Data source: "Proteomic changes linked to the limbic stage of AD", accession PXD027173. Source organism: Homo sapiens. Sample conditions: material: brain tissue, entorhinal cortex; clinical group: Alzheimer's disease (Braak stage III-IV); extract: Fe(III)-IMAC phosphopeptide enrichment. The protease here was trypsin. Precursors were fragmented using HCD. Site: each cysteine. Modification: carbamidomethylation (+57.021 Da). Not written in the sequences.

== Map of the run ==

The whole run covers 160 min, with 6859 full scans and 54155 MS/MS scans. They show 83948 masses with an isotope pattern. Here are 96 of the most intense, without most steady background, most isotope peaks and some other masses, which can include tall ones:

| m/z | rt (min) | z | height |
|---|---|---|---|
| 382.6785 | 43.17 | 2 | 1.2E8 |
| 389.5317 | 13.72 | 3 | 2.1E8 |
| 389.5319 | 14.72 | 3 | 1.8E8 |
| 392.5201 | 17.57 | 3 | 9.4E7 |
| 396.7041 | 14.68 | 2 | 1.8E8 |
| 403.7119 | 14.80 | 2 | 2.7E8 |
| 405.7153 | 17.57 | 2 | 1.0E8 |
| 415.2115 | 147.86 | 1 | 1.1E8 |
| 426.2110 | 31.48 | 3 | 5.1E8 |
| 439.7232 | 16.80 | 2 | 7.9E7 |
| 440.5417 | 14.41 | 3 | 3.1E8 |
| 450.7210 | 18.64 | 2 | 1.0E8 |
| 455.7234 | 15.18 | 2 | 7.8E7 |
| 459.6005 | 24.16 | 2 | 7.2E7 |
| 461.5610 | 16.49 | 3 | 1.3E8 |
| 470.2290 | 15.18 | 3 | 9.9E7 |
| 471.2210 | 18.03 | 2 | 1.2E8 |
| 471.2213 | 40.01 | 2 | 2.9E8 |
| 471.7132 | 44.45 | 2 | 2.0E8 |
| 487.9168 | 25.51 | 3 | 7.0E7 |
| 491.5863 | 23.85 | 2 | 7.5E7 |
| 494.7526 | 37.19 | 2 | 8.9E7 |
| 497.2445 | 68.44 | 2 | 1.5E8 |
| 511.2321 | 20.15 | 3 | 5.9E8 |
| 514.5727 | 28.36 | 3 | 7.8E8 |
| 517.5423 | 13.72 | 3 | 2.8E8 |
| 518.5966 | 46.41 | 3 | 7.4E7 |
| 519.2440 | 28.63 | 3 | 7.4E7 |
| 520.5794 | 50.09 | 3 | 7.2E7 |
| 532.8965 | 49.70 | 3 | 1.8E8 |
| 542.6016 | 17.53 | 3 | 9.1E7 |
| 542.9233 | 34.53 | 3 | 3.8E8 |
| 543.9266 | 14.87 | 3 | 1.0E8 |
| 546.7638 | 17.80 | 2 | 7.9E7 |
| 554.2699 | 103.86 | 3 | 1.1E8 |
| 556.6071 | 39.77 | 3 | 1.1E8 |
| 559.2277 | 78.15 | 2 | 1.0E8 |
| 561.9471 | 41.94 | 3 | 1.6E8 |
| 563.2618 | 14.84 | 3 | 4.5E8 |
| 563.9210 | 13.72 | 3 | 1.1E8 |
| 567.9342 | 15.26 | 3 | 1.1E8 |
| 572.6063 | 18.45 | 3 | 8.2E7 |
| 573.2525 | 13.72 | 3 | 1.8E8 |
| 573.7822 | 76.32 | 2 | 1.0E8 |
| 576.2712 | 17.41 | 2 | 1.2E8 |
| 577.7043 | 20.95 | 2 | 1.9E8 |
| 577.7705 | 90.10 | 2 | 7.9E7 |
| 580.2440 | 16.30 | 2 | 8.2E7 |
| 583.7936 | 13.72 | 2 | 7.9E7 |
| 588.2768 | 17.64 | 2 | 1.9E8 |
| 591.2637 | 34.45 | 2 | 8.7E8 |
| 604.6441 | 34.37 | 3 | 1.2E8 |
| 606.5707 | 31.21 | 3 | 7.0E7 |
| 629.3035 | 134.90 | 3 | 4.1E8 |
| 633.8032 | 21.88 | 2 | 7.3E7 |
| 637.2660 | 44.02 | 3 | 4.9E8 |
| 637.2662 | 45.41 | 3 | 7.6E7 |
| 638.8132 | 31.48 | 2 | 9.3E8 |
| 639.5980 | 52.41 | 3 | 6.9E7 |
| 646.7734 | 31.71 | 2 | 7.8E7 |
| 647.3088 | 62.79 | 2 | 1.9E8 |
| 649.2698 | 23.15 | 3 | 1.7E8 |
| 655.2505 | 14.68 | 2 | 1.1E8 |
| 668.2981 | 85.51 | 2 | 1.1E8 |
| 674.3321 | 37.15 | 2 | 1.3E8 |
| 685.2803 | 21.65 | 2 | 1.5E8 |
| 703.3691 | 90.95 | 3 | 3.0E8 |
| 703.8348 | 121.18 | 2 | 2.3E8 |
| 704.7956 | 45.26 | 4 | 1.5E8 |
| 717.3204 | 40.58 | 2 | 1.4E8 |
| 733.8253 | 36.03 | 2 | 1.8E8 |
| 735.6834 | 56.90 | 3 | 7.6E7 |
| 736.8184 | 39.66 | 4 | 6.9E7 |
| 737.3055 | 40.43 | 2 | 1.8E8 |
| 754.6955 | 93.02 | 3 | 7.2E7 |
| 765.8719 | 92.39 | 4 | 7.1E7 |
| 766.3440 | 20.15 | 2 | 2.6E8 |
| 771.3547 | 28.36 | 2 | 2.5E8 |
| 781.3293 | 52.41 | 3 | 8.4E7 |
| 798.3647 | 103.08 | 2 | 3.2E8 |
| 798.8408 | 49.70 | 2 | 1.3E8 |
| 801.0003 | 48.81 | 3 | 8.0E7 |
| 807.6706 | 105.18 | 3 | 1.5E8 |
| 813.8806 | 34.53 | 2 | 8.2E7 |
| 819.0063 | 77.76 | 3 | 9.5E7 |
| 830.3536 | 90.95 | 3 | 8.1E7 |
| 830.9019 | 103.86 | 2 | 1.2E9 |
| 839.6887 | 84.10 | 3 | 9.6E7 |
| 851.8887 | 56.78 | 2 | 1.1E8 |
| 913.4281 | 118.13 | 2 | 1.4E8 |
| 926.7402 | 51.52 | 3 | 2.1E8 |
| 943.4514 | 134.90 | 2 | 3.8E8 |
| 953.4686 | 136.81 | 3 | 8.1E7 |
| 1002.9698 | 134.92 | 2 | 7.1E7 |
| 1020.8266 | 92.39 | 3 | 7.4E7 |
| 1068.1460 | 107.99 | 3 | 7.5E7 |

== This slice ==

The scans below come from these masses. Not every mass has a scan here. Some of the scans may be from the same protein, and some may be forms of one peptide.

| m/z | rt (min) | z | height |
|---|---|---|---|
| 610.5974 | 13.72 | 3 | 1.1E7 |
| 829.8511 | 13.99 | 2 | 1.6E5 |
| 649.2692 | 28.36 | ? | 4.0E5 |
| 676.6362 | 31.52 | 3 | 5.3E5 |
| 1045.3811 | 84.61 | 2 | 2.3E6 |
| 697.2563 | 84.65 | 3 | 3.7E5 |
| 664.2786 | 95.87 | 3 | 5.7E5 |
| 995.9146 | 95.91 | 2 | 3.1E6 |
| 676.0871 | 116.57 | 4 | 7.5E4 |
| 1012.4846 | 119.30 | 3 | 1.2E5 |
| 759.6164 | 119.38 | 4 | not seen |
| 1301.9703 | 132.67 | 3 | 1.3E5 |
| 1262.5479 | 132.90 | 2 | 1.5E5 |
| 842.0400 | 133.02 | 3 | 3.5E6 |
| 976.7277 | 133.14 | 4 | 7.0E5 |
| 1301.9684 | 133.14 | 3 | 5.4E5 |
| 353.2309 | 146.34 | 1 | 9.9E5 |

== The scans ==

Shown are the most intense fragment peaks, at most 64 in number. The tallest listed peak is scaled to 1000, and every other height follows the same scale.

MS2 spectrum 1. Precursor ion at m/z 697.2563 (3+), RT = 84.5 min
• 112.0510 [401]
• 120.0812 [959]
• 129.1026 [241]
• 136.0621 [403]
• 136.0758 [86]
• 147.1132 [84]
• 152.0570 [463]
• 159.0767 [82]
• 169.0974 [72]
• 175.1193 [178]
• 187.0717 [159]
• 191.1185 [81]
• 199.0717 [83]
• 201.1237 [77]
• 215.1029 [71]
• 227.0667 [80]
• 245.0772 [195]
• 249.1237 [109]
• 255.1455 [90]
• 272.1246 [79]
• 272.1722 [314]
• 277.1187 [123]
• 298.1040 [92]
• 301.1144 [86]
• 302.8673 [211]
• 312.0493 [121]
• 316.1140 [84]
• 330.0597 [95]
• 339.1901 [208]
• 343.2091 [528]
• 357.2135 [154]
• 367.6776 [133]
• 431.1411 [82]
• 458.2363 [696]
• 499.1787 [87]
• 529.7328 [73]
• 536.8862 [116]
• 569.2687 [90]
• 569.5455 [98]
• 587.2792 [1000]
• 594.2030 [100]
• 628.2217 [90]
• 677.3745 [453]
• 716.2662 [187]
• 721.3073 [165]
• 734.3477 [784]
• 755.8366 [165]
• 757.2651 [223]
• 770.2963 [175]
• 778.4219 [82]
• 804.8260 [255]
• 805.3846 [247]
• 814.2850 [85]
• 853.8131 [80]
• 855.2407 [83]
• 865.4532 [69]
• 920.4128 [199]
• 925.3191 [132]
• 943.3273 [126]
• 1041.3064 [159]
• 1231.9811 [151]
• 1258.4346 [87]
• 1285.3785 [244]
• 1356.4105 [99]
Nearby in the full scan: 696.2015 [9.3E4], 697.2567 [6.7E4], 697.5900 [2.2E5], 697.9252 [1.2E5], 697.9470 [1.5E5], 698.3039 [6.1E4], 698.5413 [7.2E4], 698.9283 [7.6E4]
Interpretation: GAGDT(+79.97)DEEGEEDAFEDAPR - very high, 99%
Annotated peaks: 120.0812 Imm-F, 159.0767 int(EG-CO), 169.0974 int(AP), 175.1193 y(1), 187.0717 int(EG), 227.0667 int(DE-H2O), 245.0772 int(DE), 249.1237 int(FE-CO), 255.1455 y(2)-NH3, 272.1722 y(2), 277.1187 int(FE), 298.1040 int(EEG-H2O), 301.1144 b(4), 316.1140 int(EEG), 343.2091 y(3), 367.6776 y(6)++, 431.1411 int(DEEG), 458.2363 y(4), 499.1787 b(6)-H3PO4, 569.2687 y(5)-H2O, 587.2792 y(5), 628.2217 b(7)-H3PO4, 734.3477 y(6), 757.2651 b(8)-H3PO4, 804.8260 y(14)++, 805.3846 y(7), 814.2850 b(9)-H3PO4, 855.2407 b(8), 920.4128 y(8), 943.3273 b(10)-H3PO4, 1041.3064 b(10), 1258.4346 b(13)-H3PO4, 1285.3785 b(12), 1356.4105 b(13)

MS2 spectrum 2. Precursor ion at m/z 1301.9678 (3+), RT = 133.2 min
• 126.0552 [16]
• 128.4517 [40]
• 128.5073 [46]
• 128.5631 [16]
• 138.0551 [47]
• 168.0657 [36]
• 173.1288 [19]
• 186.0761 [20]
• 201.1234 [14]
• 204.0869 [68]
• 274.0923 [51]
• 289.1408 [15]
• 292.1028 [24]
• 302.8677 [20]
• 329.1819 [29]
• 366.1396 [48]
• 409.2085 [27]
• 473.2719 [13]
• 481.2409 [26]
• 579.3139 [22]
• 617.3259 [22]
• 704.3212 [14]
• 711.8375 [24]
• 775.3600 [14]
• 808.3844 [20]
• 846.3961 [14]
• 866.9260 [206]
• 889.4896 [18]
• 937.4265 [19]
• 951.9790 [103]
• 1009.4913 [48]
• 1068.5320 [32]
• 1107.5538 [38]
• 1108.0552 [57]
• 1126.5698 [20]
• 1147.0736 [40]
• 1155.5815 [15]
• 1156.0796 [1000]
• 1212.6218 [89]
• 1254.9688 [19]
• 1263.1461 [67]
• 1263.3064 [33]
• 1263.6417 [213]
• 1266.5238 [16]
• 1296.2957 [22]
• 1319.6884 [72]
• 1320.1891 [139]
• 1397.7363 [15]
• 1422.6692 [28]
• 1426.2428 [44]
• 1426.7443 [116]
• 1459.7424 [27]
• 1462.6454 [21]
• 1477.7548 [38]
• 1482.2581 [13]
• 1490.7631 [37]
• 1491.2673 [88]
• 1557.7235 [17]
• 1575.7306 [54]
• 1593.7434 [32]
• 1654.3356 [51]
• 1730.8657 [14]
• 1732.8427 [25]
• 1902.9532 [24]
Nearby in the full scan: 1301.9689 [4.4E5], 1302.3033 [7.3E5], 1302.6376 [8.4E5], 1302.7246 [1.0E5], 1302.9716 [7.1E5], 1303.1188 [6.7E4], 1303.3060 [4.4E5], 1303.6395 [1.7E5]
Interpretation: SIQTS(+79.97)PTEEGGVLTLPPVDGLPGRPPCPPGAESGPQTK - high, 85%; SIQT(+79.97)SPTEEGGVLTLPPVDGLPGRPPCPPGAESGPQTK - very low, 15%
Annotated peaks (top candidate): 173.1288 a(2), 201.1234 b(2), 329.1819 b(3), 409.2085 y(8)++, 473.2719 y(4), 579.3139 int(PPVDGL), 617.3259 y(6), 711.8375 y(14)++, 866.9260 y(17)++, 951.9790 y(19)++, 1009.4913 y(20)++, 1068.5320 y(11), 1107.5538 y(22)++, 1108.0552 y(22)++ M+1, 1147.0736 y(23)-H2O++, 1156.0796 y(23)++, 1212.6218 y(24)++, 1263.1461 y(25)++, 1266.5238 b(12), 1296.2957 p-NH3+++, 1319.6884 y(26)++, 1320.1891 y(26)++ M+1, 1397.7363 y(28)++, 1422.6692 y(14), 1426.2428 y(29)++, 1426.7443 y(29)++ M+1, 1462.6454 b(14)-H2O, 1482.2581 y(30)-NH3++, 1490.7631 y(30)++, 1491.2673 y(30)++ M+1, 1575.7306 b(15)-H2O, 1593.7434 b(15), 1654.3356 y(33)++, 1732.8427 y(17), 1902.9532 y(19)

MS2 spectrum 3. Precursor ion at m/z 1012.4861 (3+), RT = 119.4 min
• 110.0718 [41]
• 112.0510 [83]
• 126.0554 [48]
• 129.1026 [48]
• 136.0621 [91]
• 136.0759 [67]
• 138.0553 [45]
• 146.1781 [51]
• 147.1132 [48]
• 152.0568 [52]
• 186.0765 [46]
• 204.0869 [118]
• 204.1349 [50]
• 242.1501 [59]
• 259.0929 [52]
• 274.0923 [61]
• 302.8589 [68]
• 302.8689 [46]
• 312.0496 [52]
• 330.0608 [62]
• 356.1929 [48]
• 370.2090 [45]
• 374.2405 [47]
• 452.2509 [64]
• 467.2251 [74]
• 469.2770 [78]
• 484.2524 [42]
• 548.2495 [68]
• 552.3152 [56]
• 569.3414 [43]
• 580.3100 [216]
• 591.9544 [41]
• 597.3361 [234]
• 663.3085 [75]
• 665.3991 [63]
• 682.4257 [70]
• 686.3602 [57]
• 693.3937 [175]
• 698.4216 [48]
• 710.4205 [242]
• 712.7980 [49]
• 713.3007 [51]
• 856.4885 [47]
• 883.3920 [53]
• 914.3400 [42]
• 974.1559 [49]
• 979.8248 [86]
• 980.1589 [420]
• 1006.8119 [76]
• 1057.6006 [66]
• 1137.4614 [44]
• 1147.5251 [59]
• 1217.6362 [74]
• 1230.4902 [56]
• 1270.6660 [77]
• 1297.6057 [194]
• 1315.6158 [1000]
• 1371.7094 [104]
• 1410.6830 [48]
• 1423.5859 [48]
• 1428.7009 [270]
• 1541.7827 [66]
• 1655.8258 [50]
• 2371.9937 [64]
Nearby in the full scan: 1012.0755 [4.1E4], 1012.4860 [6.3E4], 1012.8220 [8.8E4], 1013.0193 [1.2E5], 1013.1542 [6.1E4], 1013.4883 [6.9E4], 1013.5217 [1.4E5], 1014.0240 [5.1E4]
Interpretation: GAGGS(+79.97)REDVLDSQALQTGELDSAHSLLTK - high, 85%; something else - very low, 15%
Annotated peaks: 110.0718 Imm-H, 129.1026 y(1)-H2O, 147.1132 y(1), 663.3085 b(14)-H3PO4++, 686.3602 y(13)++, 698.4216 y(6), 856.4885 y(8), 883.3920 b(17)++, 979.8248 p-H3PO4+++, 1006.8119 p-NH3+++, 1137.4614 b(11), 1270.6660 y(12), 1371.7094 y(13), 1423.5859 b(14)

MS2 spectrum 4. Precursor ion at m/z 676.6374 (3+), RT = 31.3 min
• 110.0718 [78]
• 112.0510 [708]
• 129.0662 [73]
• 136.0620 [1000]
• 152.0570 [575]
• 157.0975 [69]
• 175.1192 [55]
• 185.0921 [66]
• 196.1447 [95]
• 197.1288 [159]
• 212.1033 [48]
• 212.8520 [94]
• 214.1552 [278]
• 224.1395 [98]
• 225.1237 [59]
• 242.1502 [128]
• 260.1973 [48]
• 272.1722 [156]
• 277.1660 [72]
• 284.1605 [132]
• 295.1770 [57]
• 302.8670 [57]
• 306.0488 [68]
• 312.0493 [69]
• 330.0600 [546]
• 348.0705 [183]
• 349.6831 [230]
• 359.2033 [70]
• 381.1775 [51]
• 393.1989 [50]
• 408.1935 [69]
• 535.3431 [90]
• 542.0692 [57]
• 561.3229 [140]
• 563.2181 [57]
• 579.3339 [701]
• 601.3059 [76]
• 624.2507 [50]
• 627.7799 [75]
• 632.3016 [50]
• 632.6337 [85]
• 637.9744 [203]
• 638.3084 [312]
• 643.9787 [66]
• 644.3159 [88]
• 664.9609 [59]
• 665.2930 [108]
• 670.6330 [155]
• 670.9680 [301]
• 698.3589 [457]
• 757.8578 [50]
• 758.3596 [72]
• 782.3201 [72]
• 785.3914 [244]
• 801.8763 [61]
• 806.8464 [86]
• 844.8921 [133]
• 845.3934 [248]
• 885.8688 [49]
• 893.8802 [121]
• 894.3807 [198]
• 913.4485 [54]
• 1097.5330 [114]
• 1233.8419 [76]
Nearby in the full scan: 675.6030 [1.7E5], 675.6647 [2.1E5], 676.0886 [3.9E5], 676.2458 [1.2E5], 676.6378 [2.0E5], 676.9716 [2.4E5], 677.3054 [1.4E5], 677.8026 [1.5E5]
Interpretation: QLSSPNHS(+79.97)PSQSPNQSPR - high, 95%
Annotated peaks: 110.0718 Imm-H, 175.1192 y(1), 214.1552 a(2), 224.1395 b(2)-H2O, 225.1237 b(2)-NH3, 242.1502 b(2), 272.1722 y(2), 349.6831 y(6)++, 359.2033 y(3), 393.1989 y(7)++, 601.3059 y(5), 624.2507 y(11)-NH3++, 643.9787 p-H3PO4+++, 644.3159 p-H3PO4+++ M+1, 670.6330 p-H2O+++, 670.9680 p-NH3+++, 698.3589 y(6), 757.8578 y(14)-H3PO4++, 758.3596 y(14)-H3PO4++ M+1, 785.3914 y(7), 806.8464 y(14)++, 844.8921 y(16)-H3PO4++, 845.3934 y(16)-H3PO4++ M+1, 893.8802 y(16)++, 894.3807 y(16)++ M+1, 913.4485 y(8), 1097.5330 y(10)

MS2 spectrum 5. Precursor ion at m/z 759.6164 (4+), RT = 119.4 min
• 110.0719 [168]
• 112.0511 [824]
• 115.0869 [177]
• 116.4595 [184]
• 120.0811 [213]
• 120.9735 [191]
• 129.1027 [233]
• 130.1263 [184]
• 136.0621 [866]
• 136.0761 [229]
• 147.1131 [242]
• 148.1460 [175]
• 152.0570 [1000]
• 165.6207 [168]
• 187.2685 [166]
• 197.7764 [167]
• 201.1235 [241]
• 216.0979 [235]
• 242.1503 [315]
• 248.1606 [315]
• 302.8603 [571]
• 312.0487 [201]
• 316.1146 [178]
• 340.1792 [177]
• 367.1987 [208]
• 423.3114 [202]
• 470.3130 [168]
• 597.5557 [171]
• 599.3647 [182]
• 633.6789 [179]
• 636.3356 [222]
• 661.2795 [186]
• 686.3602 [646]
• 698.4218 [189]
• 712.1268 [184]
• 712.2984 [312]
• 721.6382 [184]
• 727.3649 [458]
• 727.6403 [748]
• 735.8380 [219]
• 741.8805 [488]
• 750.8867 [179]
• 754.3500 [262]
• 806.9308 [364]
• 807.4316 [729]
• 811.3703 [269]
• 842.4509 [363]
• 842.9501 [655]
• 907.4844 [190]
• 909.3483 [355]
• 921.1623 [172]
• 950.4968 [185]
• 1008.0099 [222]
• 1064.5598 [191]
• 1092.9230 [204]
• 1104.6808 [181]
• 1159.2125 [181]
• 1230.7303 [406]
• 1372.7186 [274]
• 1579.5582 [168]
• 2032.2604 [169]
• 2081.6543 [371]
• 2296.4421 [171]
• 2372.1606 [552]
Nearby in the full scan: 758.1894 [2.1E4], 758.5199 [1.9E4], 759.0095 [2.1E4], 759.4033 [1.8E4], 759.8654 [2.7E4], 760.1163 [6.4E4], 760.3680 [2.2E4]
The same neutral mass as scan 3, in a different charge state and at about the same time. Shared peaks include that scan's y(1), y(6) and y(13)++.
Interpretation: GAGGS(+79.97)REDVLDSQALQTGELDSAHSLLTK - high, 90%
Annotated peaks: 110.0719 Imm-H, 129.1027 y(1)-H2O, 147.1131 y(1), 248.1606 y(2), 686.3602 y(13)++, 698.4218 y(6), 712.2984 b(14)++, 741.8805 y(14)-NH3++, 806.9308 y(15)++, 811.3703 b(9)-H3PO4, 842.4509 y(16)++, 842.9501 y(16)++ M+1, 909.3483 b(9)

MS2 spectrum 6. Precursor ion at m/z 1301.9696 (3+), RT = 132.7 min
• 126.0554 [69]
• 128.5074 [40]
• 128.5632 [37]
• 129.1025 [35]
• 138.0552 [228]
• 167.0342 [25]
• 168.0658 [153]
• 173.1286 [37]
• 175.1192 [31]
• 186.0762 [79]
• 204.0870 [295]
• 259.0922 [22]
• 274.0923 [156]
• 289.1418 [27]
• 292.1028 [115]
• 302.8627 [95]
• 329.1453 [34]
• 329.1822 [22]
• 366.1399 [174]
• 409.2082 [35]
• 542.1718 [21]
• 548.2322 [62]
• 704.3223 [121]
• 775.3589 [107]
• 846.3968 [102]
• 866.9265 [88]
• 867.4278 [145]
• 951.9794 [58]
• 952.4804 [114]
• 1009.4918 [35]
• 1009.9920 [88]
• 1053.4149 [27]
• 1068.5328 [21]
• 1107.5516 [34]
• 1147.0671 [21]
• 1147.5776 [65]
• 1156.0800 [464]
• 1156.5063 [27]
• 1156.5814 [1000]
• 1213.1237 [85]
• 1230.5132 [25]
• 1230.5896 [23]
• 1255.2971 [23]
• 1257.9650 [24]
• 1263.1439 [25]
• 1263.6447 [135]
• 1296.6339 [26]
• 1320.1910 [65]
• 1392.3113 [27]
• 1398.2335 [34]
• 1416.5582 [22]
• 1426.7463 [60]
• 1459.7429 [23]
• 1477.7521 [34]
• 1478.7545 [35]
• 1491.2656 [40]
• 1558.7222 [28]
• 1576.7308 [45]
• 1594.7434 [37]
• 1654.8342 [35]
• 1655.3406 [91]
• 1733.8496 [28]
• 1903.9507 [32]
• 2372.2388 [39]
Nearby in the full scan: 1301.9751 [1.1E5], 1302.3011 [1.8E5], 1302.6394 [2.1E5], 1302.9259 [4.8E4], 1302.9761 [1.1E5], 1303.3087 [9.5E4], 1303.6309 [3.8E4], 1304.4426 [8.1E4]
The same precursor as scan 2. Recurring here: scan 2's y(8)++, y(11), y(17)++, y(19)++, y(20)++, y(22)++, y(23)++ and y(25)++.
Interpretation: SIQTS(+79.97)PTEEGGVLTLPPVDGLPGRPPCPPGAESGPQTK - moderate, 70%; SIQT(+79.97)SPTEEGGVLTLPPVDGLPGRPPCPPGAESGPQTK - very low, 10%; SIQTSPT(+79.97)EEGGVLTLPPVDGLPGRPPCPPGAESGPQTK - very low, 5%
Annotated peaks (top candidate): 129.1025 y(1)-H2O, 173.1286 a(2), 329.1822 b(3), 409.2082 y(8)++, 866.9265 y(17)++, 867.4278 y(17)++ M+1, 951.9794 y(19)++, 952.4804 y(19)++ M+1, 1009.4918 y(20)++, 1053.4149 b(9), 1068.5328 y(11), 1107.5516 y(22)++, 1147.0671 y(23)-H2O++, 1156.0800 y(23)++, 1156.5814 y(23)++ M+1, 1263.1439 y(25)++, 1903.9507 b(19)-H3PO4

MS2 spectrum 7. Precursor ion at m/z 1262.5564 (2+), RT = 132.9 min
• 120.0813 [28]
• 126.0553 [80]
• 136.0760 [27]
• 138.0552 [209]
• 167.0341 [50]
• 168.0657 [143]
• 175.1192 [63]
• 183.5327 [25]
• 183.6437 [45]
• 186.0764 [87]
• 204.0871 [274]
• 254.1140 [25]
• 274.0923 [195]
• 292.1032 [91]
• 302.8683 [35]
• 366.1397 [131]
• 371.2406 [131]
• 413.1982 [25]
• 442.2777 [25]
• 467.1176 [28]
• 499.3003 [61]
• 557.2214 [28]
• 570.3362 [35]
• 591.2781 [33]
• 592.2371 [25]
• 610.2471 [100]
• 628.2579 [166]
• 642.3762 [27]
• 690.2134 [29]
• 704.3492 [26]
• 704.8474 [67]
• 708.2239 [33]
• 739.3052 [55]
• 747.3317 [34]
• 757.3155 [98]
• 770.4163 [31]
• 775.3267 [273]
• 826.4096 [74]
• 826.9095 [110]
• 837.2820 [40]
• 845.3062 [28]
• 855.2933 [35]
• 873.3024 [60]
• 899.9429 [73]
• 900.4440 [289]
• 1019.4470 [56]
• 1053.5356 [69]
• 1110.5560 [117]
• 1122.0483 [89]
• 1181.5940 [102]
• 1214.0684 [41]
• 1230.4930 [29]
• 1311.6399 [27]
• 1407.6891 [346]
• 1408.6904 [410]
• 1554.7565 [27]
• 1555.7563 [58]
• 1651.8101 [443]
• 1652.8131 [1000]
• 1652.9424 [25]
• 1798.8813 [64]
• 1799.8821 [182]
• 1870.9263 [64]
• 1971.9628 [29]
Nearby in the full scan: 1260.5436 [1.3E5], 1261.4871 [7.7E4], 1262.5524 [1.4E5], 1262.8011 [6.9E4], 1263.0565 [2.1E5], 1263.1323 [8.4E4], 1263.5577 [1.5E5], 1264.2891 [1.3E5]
Interpretation: DS(+79.97)PSSTAFPFPEAGPGEEAAGAPVR - moderate, 75%; DSPS(+79.97)STAFPFPEAGPGEEAAGAPVR - very low, 20%
Annotated peaks (top candidate): 120.0813 Imm-F, 175.1192 y(1), 371.2406 y(3), 442.2777 y(4), 467.1176 b(4), 499.3003 y(5), 557.2214 b(6)-H3PO4, 570.3362 y(6), 591.2781 int(PSSTAF), 628.2579 b(7)-H3PO4, 704.3492 y(15)++, 708.2239 b(7)-H2O, 770.4163 y(8), 775.3267 b(8)-H3PO4, 826.4096 y(17)++, 826.9095 y(17)++ M+1, 845.3062 a(8), 855.2933 b(8)-H2O, 873.3024 b(8), 899.9429 y(18)++, 1019.4470 b(10)-H3PO4, 1053.5356 y(11), 1110.5560 y(12), 1181.5940 y(13), 1407.6891 y(15), 1408.6904 y(15) M+1, 1554.7565 y(16), 1651.8101 y(17), 1798.8813 y(18)

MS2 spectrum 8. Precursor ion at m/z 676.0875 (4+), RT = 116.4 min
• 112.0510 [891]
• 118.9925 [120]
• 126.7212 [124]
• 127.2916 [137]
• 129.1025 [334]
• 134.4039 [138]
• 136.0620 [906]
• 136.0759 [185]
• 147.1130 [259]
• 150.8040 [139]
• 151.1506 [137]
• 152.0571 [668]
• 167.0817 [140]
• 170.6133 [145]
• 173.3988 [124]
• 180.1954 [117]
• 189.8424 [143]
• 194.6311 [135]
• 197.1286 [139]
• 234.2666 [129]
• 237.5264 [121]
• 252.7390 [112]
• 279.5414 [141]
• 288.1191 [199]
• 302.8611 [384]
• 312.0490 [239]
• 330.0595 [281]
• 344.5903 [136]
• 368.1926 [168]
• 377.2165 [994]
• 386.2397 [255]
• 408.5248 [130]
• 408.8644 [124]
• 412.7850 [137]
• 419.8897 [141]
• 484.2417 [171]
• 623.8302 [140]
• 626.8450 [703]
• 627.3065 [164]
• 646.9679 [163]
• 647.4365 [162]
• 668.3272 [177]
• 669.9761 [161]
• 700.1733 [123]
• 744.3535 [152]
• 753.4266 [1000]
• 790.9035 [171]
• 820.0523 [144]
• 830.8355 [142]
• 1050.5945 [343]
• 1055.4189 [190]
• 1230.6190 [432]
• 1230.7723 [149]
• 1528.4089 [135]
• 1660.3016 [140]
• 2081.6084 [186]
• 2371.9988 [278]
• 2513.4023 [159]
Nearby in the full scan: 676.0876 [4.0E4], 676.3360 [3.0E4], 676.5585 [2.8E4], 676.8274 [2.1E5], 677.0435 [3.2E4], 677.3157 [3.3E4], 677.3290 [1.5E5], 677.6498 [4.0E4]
Interpretation: EPQQPPS(+79.97)PGGLPVSEAPSLPAAQPAAK - low, 55%; something else - low, 45%
Annotated peaks: 129.1025 y(1)-H2O, 147.1130 y(1), 288.1191 int(SEA), 368.1926 int(PAAQ), 377.2165 y(8)++, 386.2397 y(4), 484.2417 int(PVSEA), 753.4266 y(8), 1050.5945 y(11), 1055.4189 b(10)

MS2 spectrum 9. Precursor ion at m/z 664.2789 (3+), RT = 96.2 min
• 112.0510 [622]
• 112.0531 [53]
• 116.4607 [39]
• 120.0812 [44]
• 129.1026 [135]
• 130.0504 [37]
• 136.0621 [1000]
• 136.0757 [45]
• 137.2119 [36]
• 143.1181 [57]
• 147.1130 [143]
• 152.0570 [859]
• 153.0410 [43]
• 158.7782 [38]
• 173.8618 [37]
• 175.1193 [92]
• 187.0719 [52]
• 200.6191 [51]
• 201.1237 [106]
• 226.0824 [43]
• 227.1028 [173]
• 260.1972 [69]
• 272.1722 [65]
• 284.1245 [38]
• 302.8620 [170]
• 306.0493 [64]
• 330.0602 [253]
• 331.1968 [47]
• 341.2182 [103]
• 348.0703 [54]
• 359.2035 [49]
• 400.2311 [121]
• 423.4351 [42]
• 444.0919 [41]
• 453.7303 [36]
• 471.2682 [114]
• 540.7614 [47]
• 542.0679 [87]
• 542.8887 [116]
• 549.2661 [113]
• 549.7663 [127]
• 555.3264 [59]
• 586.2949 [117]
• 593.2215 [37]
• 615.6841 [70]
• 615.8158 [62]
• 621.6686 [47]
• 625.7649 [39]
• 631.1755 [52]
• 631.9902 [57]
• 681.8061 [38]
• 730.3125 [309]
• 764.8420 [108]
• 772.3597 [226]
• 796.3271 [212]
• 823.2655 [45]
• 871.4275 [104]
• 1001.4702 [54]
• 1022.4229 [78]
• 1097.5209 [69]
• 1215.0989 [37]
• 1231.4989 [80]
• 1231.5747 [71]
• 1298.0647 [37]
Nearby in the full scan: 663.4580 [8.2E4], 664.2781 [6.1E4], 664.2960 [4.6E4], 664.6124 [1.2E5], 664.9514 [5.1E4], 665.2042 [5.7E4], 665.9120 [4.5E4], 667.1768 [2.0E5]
Interpretation: GS(+79.97)PGEEWAPEVGEDAPQR - high, 90%
Annotated peaks: 175.1193 y(1), 200.6191 y(3)++, 400.2311 y(3), 471.2682 y(4), 549.2661 y(10)++, 549.7663 y(10)++ M+1, 586.2949 y(5), 772.3597 y(7), 796.3271 b(8)-H3PO4, 823.2655 b(7), 871.4275 y(8), 1022.4229 b(10)-H3PO4, 1097.5209 y(10)

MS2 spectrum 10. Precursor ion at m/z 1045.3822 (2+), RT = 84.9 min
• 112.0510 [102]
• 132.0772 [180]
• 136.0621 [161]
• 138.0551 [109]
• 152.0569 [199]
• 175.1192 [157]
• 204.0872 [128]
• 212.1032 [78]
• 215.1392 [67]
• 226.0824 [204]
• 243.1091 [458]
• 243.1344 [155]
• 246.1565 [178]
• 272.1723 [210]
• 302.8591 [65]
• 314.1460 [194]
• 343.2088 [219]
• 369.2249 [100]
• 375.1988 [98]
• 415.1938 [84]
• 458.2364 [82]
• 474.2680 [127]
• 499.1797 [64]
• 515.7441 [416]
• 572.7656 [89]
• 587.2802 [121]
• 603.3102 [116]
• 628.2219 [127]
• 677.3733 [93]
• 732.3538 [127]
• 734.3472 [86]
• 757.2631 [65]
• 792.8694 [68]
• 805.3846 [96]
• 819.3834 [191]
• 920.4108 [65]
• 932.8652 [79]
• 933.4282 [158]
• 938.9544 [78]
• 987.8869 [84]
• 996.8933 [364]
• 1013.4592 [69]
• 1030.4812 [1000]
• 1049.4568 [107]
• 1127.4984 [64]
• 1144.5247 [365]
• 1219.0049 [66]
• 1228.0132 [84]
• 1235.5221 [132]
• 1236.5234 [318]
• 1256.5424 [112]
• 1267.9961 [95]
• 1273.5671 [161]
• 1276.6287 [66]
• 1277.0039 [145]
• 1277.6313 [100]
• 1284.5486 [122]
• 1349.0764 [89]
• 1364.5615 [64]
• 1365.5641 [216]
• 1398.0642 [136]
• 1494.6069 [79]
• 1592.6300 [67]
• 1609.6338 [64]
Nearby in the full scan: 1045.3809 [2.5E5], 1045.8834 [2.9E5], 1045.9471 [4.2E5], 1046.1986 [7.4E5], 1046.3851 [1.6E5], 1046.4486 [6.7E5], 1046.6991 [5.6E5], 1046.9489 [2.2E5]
Same neutral mass as scan 1, at another charge and at about the same time. Shared peaks include scan 1's y(1), y(2), y(3), y(4), y(5), y(6), y(7) and y(8).
Interpretation: GAGDT(+79.97)DEEGEEDAFEDAPR - very high, 99%
Annotated peaks: 175.1192 y(1), 272.1723 y(2), 343.2088 y(3), 458.2364 y(4), 499.1797 b(6)-H3PO4, 587.2802 y(5), 628.2219 b(7)-H3PO4, 734.3472 y(6), 757.2631 b(8)-H3PO4, 805.3846 y(7), 920.4108 y(8), 1049.4568 y(9), 1235.5221 y(11), 1364.5615 y(12)

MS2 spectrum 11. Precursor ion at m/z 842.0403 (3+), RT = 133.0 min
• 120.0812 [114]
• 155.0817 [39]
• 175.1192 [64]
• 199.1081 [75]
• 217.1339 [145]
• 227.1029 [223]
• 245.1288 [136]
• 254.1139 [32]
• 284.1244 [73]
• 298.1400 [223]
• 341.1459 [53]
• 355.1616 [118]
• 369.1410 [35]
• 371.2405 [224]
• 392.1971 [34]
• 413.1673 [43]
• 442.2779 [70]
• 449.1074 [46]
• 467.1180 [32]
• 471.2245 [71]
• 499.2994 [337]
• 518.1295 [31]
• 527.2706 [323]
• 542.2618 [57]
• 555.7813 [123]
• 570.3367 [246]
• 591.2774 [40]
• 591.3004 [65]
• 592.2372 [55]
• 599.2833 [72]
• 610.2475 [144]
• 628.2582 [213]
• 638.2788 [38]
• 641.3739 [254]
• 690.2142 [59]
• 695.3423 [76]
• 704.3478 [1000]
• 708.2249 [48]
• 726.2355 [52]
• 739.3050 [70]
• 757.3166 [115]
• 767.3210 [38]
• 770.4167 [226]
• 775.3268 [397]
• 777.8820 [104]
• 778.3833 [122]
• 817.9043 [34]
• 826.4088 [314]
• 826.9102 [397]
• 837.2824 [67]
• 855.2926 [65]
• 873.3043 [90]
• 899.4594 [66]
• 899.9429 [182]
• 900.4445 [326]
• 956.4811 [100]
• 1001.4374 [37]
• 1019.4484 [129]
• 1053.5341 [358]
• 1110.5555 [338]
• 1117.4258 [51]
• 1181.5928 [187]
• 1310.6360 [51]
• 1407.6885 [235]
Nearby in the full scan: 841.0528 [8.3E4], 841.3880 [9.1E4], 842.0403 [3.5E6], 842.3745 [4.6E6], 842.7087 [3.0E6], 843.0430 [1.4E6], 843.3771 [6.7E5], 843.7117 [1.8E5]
Interpretation: DS(+79.97)PSSTAFPFPEAGPGEEAAGAPVR - high, 90%; DSPS(+79.97)STAFPFPEAGPGEEAAGAPVR - very low, 5%
Annotated peaks (top candidate): 120.0812 Imm-F, 155.0817 int(GP), 175.1192 y(1), 199.1081 int(PE-CO), 217.1339 int(FP-CO), 227.1029 int(PE), 245.1288 int(FP), 284.1244 int(PGE), 298.1400 int(PEA), 341.1459 int(GPGE), 355.1616 int(PEAG), 369.1410 b(4)-H3PO4, 371.2405 y(3), 392.1971 int(FPF), 413.1673 int(PGEE), 442.2779 y(4), 449.1074 b(4)-H2O, 467.1180 b(4), 471.2245 int(PFPE), 499.2994 y(5), 527.2706 y(11)++, 542.2618 int(PFPEA), 555.7813 y(12)++, 570.3367 y(6), 591.2774 int(PSSTAF), 591.3004 y(13)++, 599.2833 int(PFPEAG), 628.2582 b(7)-H3PO4, 641.3739 y(7), 695.3423 y(15)-H2O++, 704.3478 y(15)++, 708.2249 b(7)-H2O, 726.2355 b(7), 770.4167 y(8), 775.3268 b(8)-H3PO4, 777.8820 y(16)++, 778.3833 y(16)++ M+1, 826.4088 y(17)++, 826.9102 y(17)++ M+1, 855.2926 b(8)-H2O, 873.3043 b(8), 899.4594 y(9), 899.9429 y(18)++, 900.4445 y(18)++ M+1, 956.4811 y(10), 1019.4484 b(10)-H3PO4, 1053.5341 y(11), 1110.5555 y(12), 1117.4258 b(10), 1181.5928 y(13), 1310.6360 y(14), 1407.6885 y(15)

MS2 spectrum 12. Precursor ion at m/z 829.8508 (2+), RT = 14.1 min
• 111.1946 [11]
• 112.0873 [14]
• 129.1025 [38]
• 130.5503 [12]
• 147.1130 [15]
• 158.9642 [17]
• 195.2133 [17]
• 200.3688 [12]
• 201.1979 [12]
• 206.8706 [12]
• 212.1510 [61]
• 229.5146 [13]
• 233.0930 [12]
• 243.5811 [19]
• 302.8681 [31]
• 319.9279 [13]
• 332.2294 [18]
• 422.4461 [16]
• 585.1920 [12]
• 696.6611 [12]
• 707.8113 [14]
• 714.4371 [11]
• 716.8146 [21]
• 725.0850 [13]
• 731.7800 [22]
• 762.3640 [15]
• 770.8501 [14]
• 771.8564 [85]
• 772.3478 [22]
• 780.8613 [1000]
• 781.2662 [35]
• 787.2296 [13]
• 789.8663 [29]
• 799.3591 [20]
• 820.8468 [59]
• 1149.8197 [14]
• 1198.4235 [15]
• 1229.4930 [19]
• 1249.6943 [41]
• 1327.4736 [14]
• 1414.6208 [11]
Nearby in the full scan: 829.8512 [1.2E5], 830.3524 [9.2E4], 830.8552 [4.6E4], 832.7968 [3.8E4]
Interpretation: RVESEES(+79.97)GDEEGKK - low, 55%; RVES(+79.97)EESGDEEGKK - very low, 35%
Annotated peaks (top candidate): 112.0873 Imm-R-NH3, 129.1025 y(1)-H2O, 147.1130 y(1), 332.2294 y(3), 707.8113 b(13)-H3PO4++, 762.3640 y(7), 780.8613 p-H3PO4++, 799.3591 b(7)-H3PO4, 820.8468 p-H2O++, 1198.4235 b(10), 1229.4930 b(11)-H3PO4, 1327.4736 b(11), 1414.6208 b(13)-H3PO4

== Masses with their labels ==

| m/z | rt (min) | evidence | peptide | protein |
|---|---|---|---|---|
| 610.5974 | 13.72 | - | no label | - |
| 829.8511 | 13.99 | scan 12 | RVESEES(+79.97)GDEEGKK (site uncertain) | PPP1R7 |
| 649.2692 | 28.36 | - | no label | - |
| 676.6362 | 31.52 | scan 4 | QLSSPNHS(+79.97)PSQSPNQSPR | FMN2 |
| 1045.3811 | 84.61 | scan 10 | GAGDT(+79.97)DEEGEEDAFEDAPR | FMN2 |
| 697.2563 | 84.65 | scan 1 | GAGDT(+79.97)DEEGEEDAFEDAPR | FMN2 |
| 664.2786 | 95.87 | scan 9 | GS(+79.97)PGEEWAPEVGEDAPQR | FMN2 |
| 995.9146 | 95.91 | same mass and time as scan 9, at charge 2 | GS(+79.97)PGEEWAPEVGEDAPQR | FMN2 |
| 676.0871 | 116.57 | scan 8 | EPQQPPS(+79.97)PGGLPVSEAPSLPAAQPAAK (uncertain) | FMN2, if the peptide is right |
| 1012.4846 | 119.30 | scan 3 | GAGGS(+79.97)REDVLDSQALQTGELDSAHSLLTK | FMN2 |
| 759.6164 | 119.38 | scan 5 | GAGGS(+79.97)REDVLDSQALQTGELDSAHSLLTK | FMN2 |
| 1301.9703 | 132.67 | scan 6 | SIQTS(+79.97)PTEEGGVLTLPPVDGLPGRPPCPPGAESGPQTK (site uncertain) | FMN2 |
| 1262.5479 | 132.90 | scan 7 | DS(+79.97)PSSTAFPFPEAGPGEEAAGAPVR (site uncertain) | FMN2 |
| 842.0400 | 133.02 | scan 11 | DS(+79.97)PSSTAFPFPEAGPGEEAAGAPVR (site uncertain) | FMN2 |
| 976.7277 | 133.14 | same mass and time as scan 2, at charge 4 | SIQTS(+79.97)PTEEGGVLTLPPVDGLPGRPPCPPGAESGPQTK (site uncertain) | FMN2 |
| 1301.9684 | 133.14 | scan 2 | SIQTS(+79.97)PTEEGGVLTLPPVDGLPGRPPCPPGAESGPQTK (site uncertain) | FMN2 |
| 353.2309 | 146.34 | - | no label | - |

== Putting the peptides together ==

- Scans 1, 2, 3, 4, 5, 6, 7, 9, 10 and 11: 6 peptides of Formin-2 (FMN2, Q9NZ56). These scans cover residues 89-117, 316-377, 425-442 and 743-780 of its 1722 residues. Scan 8 may belong here too.